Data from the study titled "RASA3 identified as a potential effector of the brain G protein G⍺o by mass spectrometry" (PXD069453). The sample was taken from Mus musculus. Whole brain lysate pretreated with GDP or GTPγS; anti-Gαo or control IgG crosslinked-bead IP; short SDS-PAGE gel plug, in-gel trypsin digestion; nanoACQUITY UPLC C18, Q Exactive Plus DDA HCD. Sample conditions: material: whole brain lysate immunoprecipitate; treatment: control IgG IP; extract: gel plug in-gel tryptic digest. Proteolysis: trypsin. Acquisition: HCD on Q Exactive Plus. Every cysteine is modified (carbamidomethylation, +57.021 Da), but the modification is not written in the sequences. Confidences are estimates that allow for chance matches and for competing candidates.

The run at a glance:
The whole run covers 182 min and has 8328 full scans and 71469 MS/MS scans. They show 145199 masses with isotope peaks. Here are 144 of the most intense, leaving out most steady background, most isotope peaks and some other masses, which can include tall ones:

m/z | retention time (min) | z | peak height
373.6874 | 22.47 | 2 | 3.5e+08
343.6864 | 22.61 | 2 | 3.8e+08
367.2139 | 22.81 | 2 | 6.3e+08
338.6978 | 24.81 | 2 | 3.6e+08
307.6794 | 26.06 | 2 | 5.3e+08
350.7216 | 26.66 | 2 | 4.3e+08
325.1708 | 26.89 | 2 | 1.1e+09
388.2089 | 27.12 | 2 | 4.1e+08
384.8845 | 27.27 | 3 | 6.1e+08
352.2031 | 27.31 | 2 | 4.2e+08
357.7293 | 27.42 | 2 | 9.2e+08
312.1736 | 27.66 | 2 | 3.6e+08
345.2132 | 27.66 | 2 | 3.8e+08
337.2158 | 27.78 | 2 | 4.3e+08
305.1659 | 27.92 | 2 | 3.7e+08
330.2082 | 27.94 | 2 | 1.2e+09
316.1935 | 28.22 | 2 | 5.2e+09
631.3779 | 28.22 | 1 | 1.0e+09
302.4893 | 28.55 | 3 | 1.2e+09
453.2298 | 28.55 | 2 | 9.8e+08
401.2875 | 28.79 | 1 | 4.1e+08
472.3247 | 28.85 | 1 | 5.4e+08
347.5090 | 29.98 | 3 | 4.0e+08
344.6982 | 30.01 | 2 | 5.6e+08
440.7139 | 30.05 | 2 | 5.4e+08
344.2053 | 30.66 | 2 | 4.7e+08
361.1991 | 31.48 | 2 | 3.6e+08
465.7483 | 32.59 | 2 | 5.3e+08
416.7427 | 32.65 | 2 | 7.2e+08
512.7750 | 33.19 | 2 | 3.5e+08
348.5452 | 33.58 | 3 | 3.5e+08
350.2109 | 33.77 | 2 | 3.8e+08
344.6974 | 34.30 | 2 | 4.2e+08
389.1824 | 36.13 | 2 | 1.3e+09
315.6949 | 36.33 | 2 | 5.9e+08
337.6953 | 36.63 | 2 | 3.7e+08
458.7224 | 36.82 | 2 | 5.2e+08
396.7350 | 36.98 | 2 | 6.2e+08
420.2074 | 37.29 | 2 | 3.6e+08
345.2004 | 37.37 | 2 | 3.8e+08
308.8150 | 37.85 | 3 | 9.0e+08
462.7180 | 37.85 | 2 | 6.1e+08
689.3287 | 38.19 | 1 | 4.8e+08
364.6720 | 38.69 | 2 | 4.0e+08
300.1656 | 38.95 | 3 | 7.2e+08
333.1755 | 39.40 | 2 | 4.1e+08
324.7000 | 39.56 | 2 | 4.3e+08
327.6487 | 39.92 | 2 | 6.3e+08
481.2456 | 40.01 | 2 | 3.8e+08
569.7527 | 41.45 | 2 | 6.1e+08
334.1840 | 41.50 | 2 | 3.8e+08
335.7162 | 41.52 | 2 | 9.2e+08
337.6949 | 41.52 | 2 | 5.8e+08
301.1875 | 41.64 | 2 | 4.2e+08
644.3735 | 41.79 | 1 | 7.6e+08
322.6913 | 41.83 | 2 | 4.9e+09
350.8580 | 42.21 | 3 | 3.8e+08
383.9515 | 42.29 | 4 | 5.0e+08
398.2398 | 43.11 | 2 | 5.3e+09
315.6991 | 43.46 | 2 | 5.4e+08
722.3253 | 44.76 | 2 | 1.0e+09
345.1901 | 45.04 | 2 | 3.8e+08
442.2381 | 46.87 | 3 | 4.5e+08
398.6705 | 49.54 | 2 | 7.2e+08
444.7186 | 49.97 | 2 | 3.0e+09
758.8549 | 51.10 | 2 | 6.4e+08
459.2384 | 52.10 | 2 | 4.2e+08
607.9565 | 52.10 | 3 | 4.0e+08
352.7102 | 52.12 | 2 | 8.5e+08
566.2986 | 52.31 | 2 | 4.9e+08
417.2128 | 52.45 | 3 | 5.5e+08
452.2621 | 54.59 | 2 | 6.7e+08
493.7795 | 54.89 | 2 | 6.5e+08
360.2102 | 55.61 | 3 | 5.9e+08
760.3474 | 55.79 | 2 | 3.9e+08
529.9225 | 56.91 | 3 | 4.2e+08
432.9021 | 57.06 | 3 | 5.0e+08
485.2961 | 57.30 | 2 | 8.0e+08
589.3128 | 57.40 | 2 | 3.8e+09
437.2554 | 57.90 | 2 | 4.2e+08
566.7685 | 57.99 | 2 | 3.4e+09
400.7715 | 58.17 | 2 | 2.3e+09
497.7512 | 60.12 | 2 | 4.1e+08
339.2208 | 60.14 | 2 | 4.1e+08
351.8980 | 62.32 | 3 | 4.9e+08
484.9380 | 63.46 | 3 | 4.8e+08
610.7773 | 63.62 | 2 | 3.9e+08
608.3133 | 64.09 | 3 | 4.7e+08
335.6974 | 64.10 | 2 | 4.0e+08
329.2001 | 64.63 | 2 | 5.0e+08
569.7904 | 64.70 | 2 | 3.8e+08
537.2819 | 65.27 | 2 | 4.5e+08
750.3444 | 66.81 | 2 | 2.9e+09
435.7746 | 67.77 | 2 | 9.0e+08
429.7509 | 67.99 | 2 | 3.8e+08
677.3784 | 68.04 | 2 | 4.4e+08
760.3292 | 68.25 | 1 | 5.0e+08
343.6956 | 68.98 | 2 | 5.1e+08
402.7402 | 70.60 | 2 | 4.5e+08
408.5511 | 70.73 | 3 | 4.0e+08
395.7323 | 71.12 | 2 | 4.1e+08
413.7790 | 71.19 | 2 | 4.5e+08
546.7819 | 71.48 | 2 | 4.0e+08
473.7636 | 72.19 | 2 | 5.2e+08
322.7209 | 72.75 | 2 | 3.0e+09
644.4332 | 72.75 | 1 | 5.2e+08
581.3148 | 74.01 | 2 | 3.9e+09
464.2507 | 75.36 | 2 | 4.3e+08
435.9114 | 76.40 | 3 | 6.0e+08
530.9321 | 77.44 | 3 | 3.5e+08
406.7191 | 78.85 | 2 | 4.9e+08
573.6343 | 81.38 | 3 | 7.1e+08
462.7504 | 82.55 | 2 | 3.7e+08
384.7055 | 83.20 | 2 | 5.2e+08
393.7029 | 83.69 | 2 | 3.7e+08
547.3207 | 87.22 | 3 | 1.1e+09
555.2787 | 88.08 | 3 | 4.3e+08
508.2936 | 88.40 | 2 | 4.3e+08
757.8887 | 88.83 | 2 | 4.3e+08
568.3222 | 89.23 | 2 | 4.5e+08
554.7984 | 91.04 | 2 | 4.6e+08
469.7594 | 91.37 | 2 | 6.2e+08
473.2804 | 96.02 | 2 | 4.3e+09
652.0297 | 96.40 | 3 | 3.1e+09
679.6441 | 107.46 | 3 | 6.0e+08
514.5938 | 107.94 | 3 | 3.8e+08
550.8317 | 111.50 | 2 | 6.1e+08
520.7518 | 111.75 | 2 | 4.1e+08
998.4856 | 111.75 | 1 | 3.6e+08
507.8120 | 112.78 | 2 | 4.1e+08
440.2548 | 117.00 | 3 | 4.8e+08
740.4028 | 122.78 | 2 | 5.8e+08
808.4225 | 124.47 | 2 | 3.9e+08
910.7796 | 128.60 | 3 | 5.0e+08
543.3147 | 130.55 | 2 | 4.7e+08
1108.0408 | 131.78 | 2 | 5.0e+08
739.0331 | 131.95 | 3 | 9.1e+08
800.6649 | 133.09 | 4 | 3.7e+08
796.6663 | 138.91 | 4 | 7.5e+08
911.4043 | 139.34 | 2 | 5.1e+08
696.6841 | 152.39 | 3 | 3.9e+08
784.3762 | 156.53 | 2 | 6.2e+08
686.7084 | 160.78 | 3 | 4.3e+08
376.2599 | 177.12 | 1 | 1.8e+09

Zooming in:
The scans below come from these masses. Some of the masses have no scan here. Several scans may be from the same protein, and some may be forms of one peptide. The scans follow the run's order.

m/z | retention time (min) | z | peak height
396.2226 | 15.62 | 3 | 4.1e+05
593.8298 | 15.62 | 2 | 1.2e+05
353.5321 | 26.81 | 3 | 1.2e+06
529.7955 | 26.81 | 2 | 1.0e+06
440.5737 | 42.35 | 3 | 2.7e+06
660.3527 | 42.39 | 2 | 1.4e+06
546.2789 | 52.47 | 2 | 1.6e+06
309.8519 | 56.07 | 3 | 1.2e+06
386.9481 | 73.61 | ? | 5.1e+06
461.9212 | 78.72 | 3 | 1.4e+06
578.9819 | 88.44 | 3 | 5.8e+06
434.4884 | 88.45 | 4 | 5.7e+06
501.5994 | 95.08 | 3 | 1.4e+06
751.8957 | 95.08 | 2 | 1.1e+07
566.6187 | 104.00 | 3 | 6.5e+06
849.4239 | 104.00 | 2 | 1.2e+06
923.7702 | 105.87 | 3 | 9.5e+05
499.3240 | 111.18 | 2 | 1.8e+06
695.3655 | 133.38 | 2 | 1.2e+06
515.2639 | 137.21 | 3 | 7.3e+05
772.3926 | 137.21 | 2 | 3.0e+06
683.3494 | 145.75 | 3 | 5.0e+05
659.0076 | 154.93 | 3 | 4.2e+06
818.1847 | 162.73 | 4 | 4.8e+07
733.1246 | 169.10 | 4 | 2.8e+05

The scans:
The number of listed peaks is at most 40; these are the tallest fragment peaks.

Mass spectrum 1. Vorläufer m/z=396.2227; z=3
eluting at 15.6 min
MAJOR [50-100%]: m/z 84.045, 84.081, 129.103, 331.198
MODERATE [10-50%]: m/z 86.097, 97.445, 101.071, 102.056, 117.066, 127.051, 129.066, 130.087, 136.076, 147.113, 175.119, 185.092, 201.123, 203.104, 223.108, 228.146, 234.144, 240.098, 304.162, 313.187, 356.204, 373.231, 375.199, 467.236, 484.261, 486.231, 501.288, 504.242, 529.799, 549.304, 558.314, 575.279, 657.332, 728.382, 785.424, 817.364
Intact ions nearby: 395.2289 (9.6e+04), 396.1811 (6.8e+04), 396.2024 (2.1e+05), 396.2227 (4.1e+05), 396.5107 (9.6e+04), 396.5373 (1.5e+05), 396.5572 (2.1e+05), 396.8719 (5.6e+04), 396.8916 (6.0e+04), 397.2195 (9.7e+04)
Ion assignments: y1 +K (147.113); y2 +S (234.144); y3 +P (331.198); y10++ (529.799); y11++ +G (558.314); b2 +AG (129.066); b7 (657.332); y1-H2O (129.103); y1-NH3 (130.087); y3-H2O (313.187); y11-H2O++ (549.304); a2 (101.071); imm. K-NH3 (84.081)
Top candidate: AGSRPSTAKPSK (prob. 99%)
Protein: Dystonin (Dst, Q91ZU6)

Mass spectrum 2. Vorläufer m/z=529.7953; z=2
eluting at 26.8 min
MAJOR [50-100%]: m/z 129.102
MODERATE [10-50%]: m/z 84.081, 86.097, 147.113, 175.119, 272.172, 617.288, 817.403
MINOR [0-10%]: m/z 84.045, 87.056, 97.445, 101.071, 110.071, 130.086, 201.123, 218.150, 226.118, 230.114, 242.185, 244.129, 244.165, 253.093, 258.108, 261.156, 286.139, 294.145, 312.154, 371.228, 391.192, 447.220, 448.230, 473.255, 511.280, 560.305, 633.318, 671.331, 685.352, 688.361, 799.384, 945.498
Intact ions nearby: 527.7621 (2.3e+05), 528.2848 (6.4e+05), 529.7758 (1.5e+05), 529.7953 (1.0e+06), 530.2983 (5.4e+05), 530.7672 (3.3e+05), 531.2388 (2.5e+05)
Ion assignments: y1 +K (147.113); y2 +N (261.156); y4 +GE (447.220); y5 +I (560.305); y6 +Q (688.361); y7 +E (817.403); y8 +K (945.498); y8++ (473.255); b2 +IK (242.185); b3 +E (371.228); y1-H2O (129.102); y1-NH3 (130.086); y2-NH3 (244.129); y6-NH3 (671.331); b8-NH3++ (448.230); imm. E-H2O (84.045); imm. K-NH3 (84.081); imm. L/I (86.097); imm. N (87.056); imm. Q (101.071)
Top candidate: IKEQIGENK (prob. 99%)
Protein: Dystonin (Dst, Q91ZU6)

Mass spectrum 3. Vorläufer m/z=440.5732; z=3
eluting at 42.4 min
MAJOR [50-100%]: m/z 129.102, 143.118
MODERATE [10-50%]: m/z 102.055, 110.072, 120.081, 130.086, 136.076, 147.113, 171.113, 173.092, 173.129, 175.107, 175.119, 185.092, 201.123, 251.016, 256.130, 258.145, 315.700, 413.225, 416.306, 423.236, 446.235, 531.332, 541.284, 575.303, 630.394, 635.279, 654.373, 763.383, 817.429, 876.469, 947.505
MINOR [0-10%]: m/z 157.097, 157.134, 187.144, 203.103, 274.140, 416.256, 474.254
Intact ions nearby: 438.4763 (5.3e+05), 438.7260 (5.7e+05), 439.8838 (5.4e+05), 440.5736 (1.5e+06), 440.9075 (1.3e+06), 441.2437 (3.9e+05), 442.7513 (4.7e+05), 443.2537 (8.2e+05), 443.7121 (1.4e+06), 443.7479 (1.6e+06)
Ion assignments: y1 +K (147.113); y6 (763.383); y7 +L (876.469); y8 +A (947.505); y8++ (474.254); y10++ +TT (575.303); b2 +AV (171.113); y1-H2O (129.102); y1-NH3 (130.086); y2-H2O (258.145); a2 (143.118); int(TTA-H2O) (256.130); int(TTA) (274.140); imm. E (102.055)
Top candidate: AVTTALKEETEK (prob. 99%)
Protein: Dystonin (Dst, Q91ZU6)

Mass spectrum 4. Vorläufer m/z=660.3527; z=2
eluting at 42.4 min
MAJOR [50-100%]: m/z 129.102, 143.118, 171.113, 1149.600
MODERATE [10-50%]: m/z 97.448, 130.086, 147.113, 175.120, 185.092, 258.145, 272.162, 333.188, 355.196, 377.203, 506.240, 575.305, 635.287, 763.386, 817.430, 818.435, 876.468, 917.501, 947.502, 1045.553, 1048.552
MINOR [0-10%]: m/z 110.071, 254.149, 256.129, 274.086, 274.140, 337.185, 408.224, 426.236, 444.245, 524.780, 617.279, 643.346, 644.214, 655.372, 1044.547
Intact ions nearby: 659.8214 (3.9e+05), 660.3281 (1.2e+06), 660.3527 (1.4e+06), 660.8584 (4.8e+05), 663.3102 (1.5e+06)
Same neutral mass as scan 3, in a different charge state and at about the same time. The peaks in common include scan 3's b2, y1, y6, y7, y8 and y10++.
Ion assignments: y1 +K (147.113); y3 +TE (377.203); y4 +E (506.240); y5 +E (635.287); y6 +K (763.386); y7 +L (876.468); y8 +A (947.502); y9 +T (1048.552); y9++ (524.780); y10 +T (1149.600); y10++ (575.305); b2 +AV (171.113); b3 +T (272.162); b5 +TA (444.245); b10 (1044.547); y1-H2O (129.102); y1-NH3 (130.086); y2-H2O (258.145); y5-H2O (617.279); b3-H2O (254.149); b4-H2O (355.196); b5-H2O (426.236); a2 (143.118); int(TTA-H2O) (256.129); int(TTA) (274.140)
Top candidate: AVTTALKEETEK (prob. 90%)
Protein: Dystonin (Dst, Q91ZU6)

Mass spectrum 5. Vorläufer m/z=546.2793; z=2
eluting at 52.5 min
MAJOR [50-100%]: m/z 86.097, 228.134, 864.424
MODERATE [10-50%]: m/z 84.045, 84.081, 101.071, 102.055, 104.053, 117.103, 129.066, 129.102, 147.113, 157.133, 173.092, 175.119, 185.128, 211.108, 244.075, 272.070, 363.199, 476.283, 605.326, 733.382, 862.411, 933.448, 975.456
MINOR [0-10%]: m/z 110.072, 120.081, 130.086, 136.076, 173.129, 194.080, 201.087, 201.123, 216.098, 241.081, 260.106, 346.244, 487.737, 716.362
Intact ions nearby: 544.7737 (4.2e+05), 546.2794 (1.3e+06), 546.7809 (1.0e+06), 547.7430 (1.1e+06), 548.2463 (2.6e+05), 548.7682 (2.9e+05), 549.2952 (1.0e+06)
Ion assignments: y1 +R (175.119); y3 +ST (363.199); y4 +L (476.283); y5 +E (605.326); y6 +Q (733.382); y7 +M (864.424); b2 +VQ (228.134); y6-NH3 (716.362); y8-NH3 (975.456); y8-H2O++ (487.737); b2-NH3 (211.108); int(LS-CO) (173.129); int(LS) (201.123); int(QM) (260.106); imm. E-H2O (84.045); imm. L/I (86.097); imm. Q (101.071); imm. E (102.055); imm. M (104.053)
Top candidate: VQMQELSTR (prob. 99%)
Protein: Dystonin (Dst, Q91ZU6)

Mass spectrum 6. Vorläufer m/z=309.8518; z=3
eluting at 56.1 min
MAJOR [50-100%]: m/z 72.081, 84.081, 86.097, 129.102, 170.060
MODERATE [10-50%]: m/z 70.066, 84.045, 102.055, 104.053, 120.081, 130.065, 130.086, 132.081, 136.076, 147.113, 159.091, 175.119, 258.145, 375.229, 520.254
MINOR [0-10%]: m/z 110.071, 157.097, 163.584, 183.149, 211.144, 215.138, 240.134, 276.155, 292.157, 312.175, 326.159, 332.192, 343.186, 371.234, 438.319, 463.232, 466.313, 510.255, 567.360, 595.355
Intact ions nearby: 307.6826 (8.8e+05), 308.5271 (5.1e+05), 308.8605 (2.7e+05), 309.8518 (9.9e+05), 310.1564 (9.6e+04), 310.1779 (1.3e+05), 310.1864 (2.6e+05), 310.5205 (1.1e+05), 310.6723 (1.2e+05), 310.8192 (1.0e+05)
Ion assignments: y1 +K (147.113); y2 +E (276.155); y6++ (371.234); b2 +WR (343.186); y1-H2O (129.102); y1-NH3 (130.086); y2-H2O (258.145); b2-NH3 (326.159); b2-NH3++ (163.584); int(PL-CO) (183.149); int(PL) (211.144); int(RPLV) (466.313); imm. P (70.066); imm. V (72.081); imm. E-H2O (84.045); imm. K-NH3 (84.081); imm. L/I (86.097); imm. E (102.055); imm. W (159.091)
Top candidate: WRPLVEK (prob. 99%)
Protein: Ubiquinol-cytochrome c reductase complex assembly factor 1 (Uqcc1, Q9CWU6)

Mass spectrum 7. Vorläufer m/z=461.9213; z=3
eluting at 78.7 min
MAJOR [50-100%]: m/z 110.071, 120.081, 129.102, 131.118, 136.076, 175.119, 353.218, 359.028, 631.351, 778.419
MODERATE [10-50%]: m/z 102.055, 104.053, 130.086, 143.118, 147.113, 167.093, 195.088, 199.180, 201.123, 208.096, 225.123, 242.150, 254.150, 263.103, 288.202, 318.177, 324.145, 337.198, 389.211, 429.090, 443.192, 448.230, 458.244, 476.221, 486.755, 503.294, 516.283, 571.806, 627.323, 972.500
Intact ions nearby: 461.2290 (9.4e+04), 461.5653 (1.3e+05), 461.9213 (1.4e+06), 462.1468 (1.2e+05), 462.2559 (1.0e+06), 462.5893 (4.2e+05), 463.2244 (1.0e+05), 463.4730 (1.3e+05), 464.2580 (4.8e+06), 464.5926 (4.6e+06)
Ion assignments: y1 +R (175.119); y2 +I (288.202); y4 +NT (503.294); y5 +Q (631.351); y6 +F (778.419); y7++ +H (458.244); y8 +G (972.500); y8++ (486.755); y10++ +GL (571.806); b2 +LQ (242.150); y11-NH3++ (627.323); b2-NH3 (225.123); int(GH-CO) (167.093); int(GH) (195.088); imm. H (110.071); imm. F (120.081)
Top candidate: LQGLGHFQNTIR (prob. 99%)
Protein: Dystonin (Dst, Q91ZU6)

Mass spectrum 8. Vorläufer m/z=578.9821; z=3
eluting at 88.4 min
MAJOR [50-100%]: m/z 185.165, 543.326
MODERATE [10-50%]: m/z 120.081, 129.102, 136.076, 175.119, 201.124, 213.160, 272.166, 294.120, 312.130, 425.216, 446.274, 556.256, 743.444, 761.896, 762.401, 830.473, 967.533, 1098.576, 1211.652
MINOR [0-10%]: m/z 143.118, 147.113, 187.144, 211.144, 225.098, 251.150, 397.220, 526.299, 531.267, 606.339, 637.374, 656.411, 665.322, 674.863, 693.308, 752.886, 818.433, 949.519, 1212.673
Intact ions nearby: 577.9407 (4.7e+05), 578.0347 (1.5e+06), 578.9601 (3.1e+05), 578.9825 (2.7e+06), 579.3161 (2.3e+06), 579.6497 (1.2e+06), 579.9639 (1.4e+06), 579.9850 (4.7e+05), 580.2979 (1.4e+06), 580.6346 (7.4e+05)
Ion assignments: y1 +R (175.119); y4 +GLT (446.274); y5 +P (543.326); y5++ (272.166); y6 +L (656.411); y7 +S (743.444); y8 +S (830.473); y9 +H (967.533); y10 +M (1098.576); y11 +L (1211.652); y11++ (606.339); y12++ +H (674.863); y14++ +SS (761.896); y15++ +L (818.433); b2 +VL (213.160); b6 (637.374); y5-NH3 (526.299); y9-H2O (949.519); y14-H2O++ (752.886); b10-H2O++ (531.267); a2 (185.165); int(LS) (201.124); int(LP) (211.144); int(SH) (225.098); int(HL) (251.150); int(SSH-H2O) (294.120); int(SSH) (312.130); int(LSSH) (425.216); y14++ 13C (762.401)
Top candidate: VLSSHLMHSSLPGLTR (prob. 99%)
Protein: DmX-like protein 2 (Dmxl2, Q8BPN8)

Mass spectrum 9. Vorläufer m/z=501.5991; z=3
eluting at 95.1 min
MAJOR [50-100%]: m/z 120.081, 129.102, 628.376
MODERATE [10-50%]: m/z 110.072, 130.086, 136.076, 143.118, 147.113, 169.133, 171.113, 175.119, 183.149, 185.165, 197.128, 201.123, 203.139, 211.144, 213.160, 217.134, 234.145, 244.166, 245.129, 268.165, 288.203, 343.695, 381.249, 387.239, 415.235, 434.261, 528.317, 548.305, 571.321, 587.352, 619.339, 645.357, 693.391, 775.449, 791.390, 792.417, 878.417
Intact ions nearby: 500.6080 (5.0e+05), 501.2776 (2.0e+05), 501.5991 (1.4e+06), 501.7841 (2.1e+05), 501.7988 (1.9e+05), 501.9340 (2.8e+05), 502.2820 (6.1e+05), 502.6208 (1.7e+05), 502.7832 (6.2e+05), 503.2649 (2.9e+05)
Ion assignments: y1 +K (147.113); y2 +S (234.145); y4 +SL (434.261); y5 +N (548.305); y6 +A (619.339); y8 +GD (791.390); y9 +S (878.417); b2 +IP (211.144); b4 +VA (381.249); b5 +F (528.317); y1-H2O (129.102); y1-NH3 (130.086); a2 (183.149); int(PVA) (268.165); int(PVAF) (415.235); imm. F (120.081)
Top candidate: IPVAFPSGDANSLSK (prob. 99%)
Protein: DmX-like protein 2 (Dmxl2, Q8BPN8)

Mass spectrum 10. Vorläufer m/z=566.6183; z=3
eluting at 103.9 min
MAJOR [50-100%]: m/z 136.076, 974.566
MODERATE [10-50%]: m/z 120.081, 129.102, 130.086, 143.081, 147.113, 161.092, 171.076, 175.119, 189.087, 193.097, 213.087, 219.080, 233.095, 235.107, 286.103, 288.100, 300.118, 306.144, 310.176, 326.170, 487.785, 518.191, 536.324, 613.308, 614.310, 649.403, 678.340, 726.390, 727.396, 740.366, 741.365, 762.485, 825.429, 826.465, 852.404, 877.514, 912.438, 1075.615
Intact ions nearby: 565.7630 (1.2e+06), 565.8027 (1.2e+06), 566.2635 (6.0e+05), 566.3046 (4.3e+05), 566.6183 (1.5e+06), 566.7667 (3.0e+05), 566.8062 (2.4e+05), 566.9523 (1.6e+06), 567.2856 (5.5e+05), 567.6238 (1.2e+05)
Ion assignments: y1 +K (147.113); y5 (649.403); y6 +L (762.485); y7 +D (877.514); y8 +P (974.566); y8++ (487.785); y9 +T (1075.615); b2 +ST (189.087); y1-H2O (129.102); y1-NH3 (130.086); b2-H2O (171.076); b3-H2O (300.118); a2 (161.092); int(PD) (213.087); int(SM) (219.080); int(MT) (233.095); int(PDL) (326.170); imm. F (120.081)
Top candidate: STESSMTPDLLNFKK (prob. 99%)
Protein: Myosin phosphatase Rho-interacting protein (Mprip, P97434)

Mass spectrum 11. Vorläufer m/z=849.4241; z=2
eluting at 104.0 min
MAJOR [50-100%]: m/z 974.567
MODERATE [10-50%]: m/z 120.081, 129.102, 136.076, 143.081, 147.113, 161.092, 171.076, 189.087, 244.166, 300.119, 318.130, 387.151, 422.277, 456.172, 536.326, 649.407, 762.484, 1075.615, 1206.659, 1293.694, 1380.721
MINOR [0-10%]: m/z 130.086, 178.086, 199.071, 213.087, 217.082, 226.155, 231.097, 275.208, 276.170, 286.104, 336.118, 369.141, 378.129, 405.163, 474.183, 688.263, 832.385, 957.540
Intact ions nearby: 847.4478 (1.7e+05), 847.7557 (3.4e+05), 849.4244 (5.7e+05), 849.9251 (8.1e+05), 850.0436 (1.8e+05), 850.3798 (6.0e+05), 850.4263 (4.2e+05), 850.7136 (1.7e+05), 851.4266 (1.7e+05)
The same neutral mass as scan 10, at another charge and at about the same time. The peaks in common include that scan's b2, y1, y5, y6, y8 and y9.
Ion assignments: y1 +K (147.113); y2 +K (275.208); y3 +F (422.277); y4 +N (536.326); y5 +L (649.407); y6 +L (762.484); y8 +PD (974.567); y9 +T (1075.615); y10 +M (1206.659); y11 +S (1293.694); y12 +S (1380.721); b2 +ST (189.087); b3 +E (318.130); b4 +S (405.163); y1-H2O (129.102); y1-NH3 (130.086); y8-NH3 (957.540); b2-H2O (171.076); b3-H2O (300.119); b4-H2O (387.151); b5-H2O (474.183); a2 (161.092); int(ES-H2O) (199.071); int(PD) (213.087); int(ES) (217.082); int(TE) (231.097); int(FK) (276.170); imm. F (120.081)
Top candidate: STESSMTPDLLNFKK (prob. 99%)
Protein: Myosin phosphatase Rho-interacting protein (Mprip, P97434)

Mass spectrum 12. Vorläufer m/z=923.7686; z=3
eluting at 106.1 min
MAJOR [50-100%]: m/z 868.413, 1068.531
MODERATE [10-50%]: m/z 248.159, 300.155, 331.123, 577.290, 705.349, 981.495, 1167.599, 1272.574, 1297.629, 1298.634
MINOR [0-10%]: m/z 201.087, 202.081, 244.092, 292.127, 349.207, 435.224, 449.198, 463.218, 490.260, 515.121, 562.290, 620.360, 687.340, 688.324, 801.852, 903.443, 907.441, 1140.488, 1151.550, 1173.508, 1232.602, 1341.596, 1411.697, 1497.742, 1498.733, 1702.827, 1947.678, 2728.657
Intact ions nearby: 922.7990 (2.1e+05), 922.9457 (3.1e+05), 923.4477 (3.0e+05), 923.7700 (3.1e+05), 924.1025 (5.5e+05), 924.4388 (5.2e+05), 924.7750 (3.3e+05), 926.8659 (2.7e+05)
Ion assignments: y4 (490.260); y5 +S (577.290); y6 +Q (705.349); y7 +Y (868.413); y8 +I (981.495); y9 +S (1068.531); y10 +V (1167.599); b3 +ALD (300.155); b4 +Y (463.218); b5 +V (562.290); b11 (1173.508); b12 +V (1272.574); b15++ +SNE (801.852); y6-H2O (687.340); y6-NH3 (688.324); b13-H2O (1341.596); a4 (435.224); int(SN) (202.081); int(QD) (244.092); int(YQ) (292.127); int(SNE) (331.123)
Top candidate: ALDYVQDHSSGVSNEVSIYQSSIDR (prob. 99%)
Protein: Isoform 2 of Sorbin and SH3 domain-containing protein 2 (Sorbs2, Q3UTJ2-2) (or a close relative)

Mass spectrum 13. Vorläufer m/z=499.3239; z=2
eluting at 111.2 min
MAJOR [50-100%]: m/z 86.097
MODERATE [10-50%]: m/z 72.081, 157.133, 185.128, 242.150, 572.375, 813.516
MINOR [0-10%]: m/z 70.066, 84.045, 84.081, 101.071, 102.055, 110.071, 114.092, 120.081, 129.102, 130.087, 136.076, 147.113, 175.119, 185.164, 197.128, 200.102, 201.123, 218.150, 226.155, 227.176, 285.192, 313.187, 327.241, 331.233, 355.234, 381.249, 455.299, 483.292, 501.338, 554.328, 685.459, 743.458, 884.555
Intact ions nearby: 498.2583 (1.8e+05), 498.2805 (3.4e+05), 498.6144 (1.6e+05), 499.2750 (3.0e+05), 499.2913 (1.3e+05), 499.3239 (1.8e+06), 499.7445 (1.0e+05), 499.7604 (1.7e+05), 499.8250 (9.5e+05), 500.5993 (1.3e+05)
Ion assignments: y1 +K (147.113); y2 +A (218.150); y3 +I (331.233); y5 +GL (501.338); y6 +A (572.375); y7 +L (685.459); y9 +GA (813.516); y10 +A (884.555); b2 +LA (185.128); b3 +G (242.150); b4 +A (313.187); b7 +LAG (554.328); y1-H2O (129.102); y1-NH3 (130.087); y2-NH3 (201.123); a2 (157.133); a4 (285.192); int(AGA) (200.102); int(LI) (227.176); int(LAGL) (355.234); imm. K-NH3 (84.081); imm. L/I (86.097)
Top candidate: LAGALAGLIAK (prob. 99%)
Protein: Dystonin (Dst, Q91ZU6)

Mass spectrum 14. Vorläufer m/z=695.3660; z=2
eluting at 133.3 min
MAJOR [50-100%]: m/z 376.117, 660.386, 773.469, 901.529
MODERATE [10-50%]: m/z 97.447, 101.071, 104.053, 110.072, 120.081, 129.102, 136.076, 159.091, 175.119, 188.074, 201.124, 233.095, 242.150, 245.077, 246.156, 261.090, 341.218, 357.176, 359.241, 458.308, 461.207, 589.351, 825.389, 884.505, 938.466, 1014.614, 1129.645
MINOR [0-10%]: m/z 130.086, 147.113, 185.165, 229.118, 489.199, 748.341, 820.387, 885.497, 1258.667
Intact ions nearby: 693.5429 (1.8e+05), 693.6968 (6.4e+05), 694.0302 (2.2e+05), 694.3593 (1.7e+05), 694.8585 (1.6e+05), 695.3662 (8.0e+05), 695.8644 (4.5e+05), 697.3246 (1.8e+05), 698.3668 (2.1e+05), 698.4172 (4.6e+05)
Ion assignments: y1 +R (175.119); y2 +A (246.156); y3 +I (359.241); y4 +V (458.308); y5 +M (589.351); y6 +A (660.386); y7 +L (773.469); y8 +Q (901.529); y9 +I (1014.614); y10 +D (1129.645); b2 +ME (261.090); b3 +D (376.117); b4 +I (489.199); y8-NH3 (884.505); a2 (233.095); a4 (461.207); int(DI-CO) (201.124); int(DI) (229.118); int(IQ) (242.150); int(ED) (245.077); int(DIQ) (357.176); imm. Q (101.071); imm. M (104.053)
Top candidate: MEDIQLAMVIAR (prob. 99%)
Protein: DmX-like protein 2 (Dmxl2, Q8BPN8)

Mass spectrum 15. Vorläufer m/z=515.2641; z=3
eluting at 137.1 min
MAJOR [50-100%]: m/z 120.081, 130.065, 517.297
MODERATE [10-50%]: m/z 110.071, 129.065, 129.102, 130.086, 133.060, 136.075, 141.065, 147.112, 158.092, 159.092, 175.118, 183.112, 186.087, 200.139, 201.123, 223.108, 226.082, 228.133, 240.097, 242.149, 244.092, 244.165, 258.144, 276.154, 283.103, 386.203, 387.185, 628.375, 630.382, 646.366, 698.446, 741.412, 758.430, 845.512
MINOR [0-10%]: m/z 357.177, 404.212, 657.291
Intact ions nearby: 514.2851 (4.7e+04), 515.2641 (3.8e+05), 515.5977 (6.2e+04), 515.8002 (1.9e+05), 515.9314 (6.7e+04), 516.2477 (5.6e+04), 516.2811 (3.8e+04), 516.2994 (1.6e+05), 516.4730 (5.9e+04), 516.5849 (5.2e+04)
Ion assignments: y1 +K (147.112); y2 +E (276.154); y3 +Q (404.212); y4 +L (517.297); y5 +I (630.382); y6 +Q (758.430); b2 +NL (228.133); b3 +E (357.177); b5 +NW (657.291); y1-H2O (129.102); y1-NH3 (130.086); y2-H2O (258.144); y3-H2O (386.203); y3-NH3 (387.185); y6-NH3 (741.412); a2 (200.139); imm. W (159.092)
Top candidate: NLENWEQILQEK (prob. 99%)
Protein: DmX-like protein 2 (Dmxl2, Q8BPN8)

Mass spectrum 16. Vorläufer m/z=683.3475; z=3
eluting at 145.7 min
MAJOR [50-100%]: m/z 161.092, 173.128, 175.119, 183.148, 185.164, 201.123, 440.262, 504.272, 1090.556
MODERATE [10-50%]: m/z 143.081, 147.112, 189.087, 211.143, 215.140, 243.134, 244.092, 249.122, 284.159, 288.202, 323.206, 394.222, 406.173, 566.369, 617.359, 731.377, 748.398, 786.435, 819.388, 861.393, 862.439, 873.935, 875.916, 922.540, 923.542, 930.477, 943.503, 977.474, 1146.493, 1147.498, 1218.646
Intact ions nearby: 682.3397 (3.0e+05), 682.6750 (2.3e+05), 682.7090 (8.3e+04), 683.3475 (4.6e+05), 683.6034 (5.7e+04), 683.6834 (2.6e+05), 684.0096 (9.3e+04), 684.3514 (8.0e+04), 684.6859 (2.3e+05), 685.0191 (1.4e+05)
Ion assignments: y1 +R (175.119); y2 +L (288.202); y4 +SE (504.272); y5 +L (617.359); y6 +M (748.398); y7 +N (862.439); y8 +D (977.474); y9 +L (1090.556); y10 +K (1218.646); y15++ (873.935); y16++ +L (930.477); b2 +TS (189.087); y6-NH3 (731.377); b3-H2O (284.159); a2 (161.092); int(SL-CO) (173.128); int(SL) (201.123); int(EL-CO) (215.140); int(EL) (243.134)
Top candidate: TSLADDNLKLDNMLSELR (prob. 99%)
Protein: Dystonin (Dst, Q91ZU6)

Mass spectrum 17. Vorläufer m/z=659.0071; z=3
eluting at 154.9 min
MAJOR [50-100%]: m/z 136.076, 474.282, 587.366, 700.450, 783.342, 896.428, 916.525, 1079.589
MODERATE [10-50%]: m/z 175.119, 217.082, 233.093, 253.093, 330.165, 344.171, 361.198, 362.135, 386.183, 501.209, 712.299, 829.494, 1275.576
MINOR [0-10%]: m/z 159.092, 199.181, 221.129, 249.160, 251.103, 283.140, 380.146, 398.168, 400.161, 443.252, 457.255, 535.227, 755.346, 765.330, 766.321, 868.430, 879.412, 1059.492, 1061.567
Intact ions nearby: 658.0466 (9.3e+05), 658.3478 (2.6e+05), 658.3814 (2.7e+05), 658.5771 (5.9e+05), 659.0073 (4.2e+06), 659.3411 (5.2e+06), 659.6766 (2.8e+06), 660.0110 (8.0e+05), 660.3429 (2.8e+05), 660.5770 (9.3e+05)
Ion assignments: y1 +R (175.119); y2 +W (361.198); y3 +L (474.282); y4 +I (587.366); y5 +L (700.450); y6 +E (829.494); y7 +S (916.525); y8 +Y (1079.589); b3 +TFH (386.183); b4 +D (501.209); b6 +PN (712.299); b7 +A (783.342); b8 +I (896.428); b9 +Y (1059.492); b11 +SE (1275.576); y2-NH3 (344.171); y3-NH3 (457.255); b7-H2O (765.330); b7-NH3 (766.321); a2 (221.129); a7 (755.346); a8 (868.430); int(SE) (217.082); int(YS-H2O) (233.093); int(YS) (251.103); int(HD) (253.093); int(PNA) (283.140); int(SEL) (330.165); int(YSE-H2O) (362.135); int(YSE) (380.146); int(DPNA) (398.168); int(FHD) (400.161); int(SELI) (443.252); imm. Y (136.076); imm. W (159.092)
Top candidate: TFHDPNAIYSELILWR (prob. 99%)
Protein: DmX-like protein 2 (Dmxl2, Q8BPN8)

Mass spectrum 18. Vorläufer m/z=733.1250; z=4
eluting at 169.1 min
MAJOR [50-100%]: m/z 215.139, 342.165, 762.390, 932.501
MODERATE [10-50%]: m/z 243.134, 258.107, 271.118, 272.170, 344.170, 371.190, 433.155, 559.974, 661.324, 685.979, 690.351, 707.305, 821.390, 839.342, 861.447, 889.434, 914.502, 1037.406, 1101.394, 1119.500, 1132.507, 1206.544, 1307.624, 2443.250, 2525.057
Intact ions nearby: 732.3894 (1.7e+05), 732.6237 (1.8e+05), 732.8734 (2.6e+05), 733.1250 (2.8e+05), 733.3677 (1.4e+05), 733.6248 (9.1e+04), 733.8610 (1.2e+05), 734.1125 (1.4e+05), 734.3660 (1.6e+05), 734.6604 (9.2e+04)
Ion assignments: y5 (661.324); y7 +LD (889.434); y10 +STE (1206.544); y11 +T (1307.624); b2 +LE (243.134); b3 +Q (371.190); a2 (215.139)
Top candidate: LEQM[Oxidation]FLVALADTVATTSTELDENRDK isolated at M+3 (prob. 60%) / another sequence or form (prob. 40%)
Protein: DmX-like protein 2 (Dmxl2, Q8BPN8), if the peptide is right

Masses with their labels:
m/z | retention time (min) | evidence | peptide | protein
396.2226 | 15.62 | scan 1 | AGSRPSTAKPSK | Dst
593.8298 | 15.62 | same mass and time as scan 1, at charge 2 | AGSRPSTAKPSK | Dst
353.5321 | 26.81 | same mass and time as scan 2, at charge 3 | IKEQIGENK | Dst
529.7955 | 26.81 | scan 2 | IKEQIGENK | Dst
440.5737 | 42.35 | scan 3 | AVTTALKEETEK | Dst
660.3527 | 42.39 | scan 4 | AVTTALKEETEK | Dst
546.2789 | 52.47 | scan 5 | VQMQELSTR | Dst
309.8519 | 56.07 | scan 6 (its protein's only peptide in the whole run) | WRPLVEK | Uqcc1 (rests on one peptide)
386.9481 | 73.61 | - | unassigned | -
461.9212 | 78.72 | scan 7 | LQGLGHFQNTIR | Dst
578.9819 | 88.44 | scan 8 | VLSSHLMHSSLPGLTR | Dmxl2
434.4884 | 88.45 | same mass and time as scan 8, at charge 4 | VLSSHLMHSSLPGLTR | Dmxl2
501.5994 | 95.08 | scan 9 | IPVAFPSGDANSLSK | Dmxl2
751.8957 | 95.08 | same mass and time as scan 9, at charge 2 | IPVAFPSGDANSLSK | Dmxl2
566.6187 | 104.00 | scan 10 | STESSMTPDLLNFKK | Mprip
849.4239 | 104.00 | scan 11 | STESSMTPDLLNFKK | Mprip
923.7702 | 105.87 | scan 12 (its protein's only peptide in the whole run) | ALDYVQDHSSGVSNEVSIYQSSIDR | Sorbs2 (or a close relative) (rests on one peptide)
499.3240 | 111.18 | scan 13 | LAGALAGLIAK | Dst
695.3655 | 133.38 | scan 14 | MEDIQLAMVIAR | Dmxl2
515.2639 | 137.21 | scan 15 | NLENWEQILQEK | Dmxl2
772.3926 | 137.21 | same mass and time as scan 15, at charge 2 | NLENWEQILQEK | Dmxl2
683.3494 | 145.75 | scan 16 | TSLADDNLKLDNMLSELR | Dst
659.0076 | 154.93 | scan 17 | TFHDPNAIYSELILWR | Dmxl2
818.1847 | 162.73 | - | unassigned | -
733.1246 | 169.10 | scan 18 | LEQM[Oxidation]FLVALADTVATTSTELDENRDK isolated at M+3 (uncertain) | Dmxl2, if the peptide is right

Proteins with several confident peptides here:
- Scans 1, 2, 3, 4, 5, 7, 13 and 16: 7 peptides of Dystonin (Dst, Q91ZU6). These scans cover residues 3680-3691, 5101-5112, 5903-5911, 6597-6614, 6716-6724, 6848-6858 and 7363-7374 of its 7393 residues.
- Scans 8, 9, 14, 15 and 17: 5 peptides of DmX-like protein 2 (Dmxl2, Q8BPN8). These scans cover residues 546-560, 713-728, 1512-1527, 1744-1755 and 2545-2556 of its 3032 residues. Scan 18 may belong here too.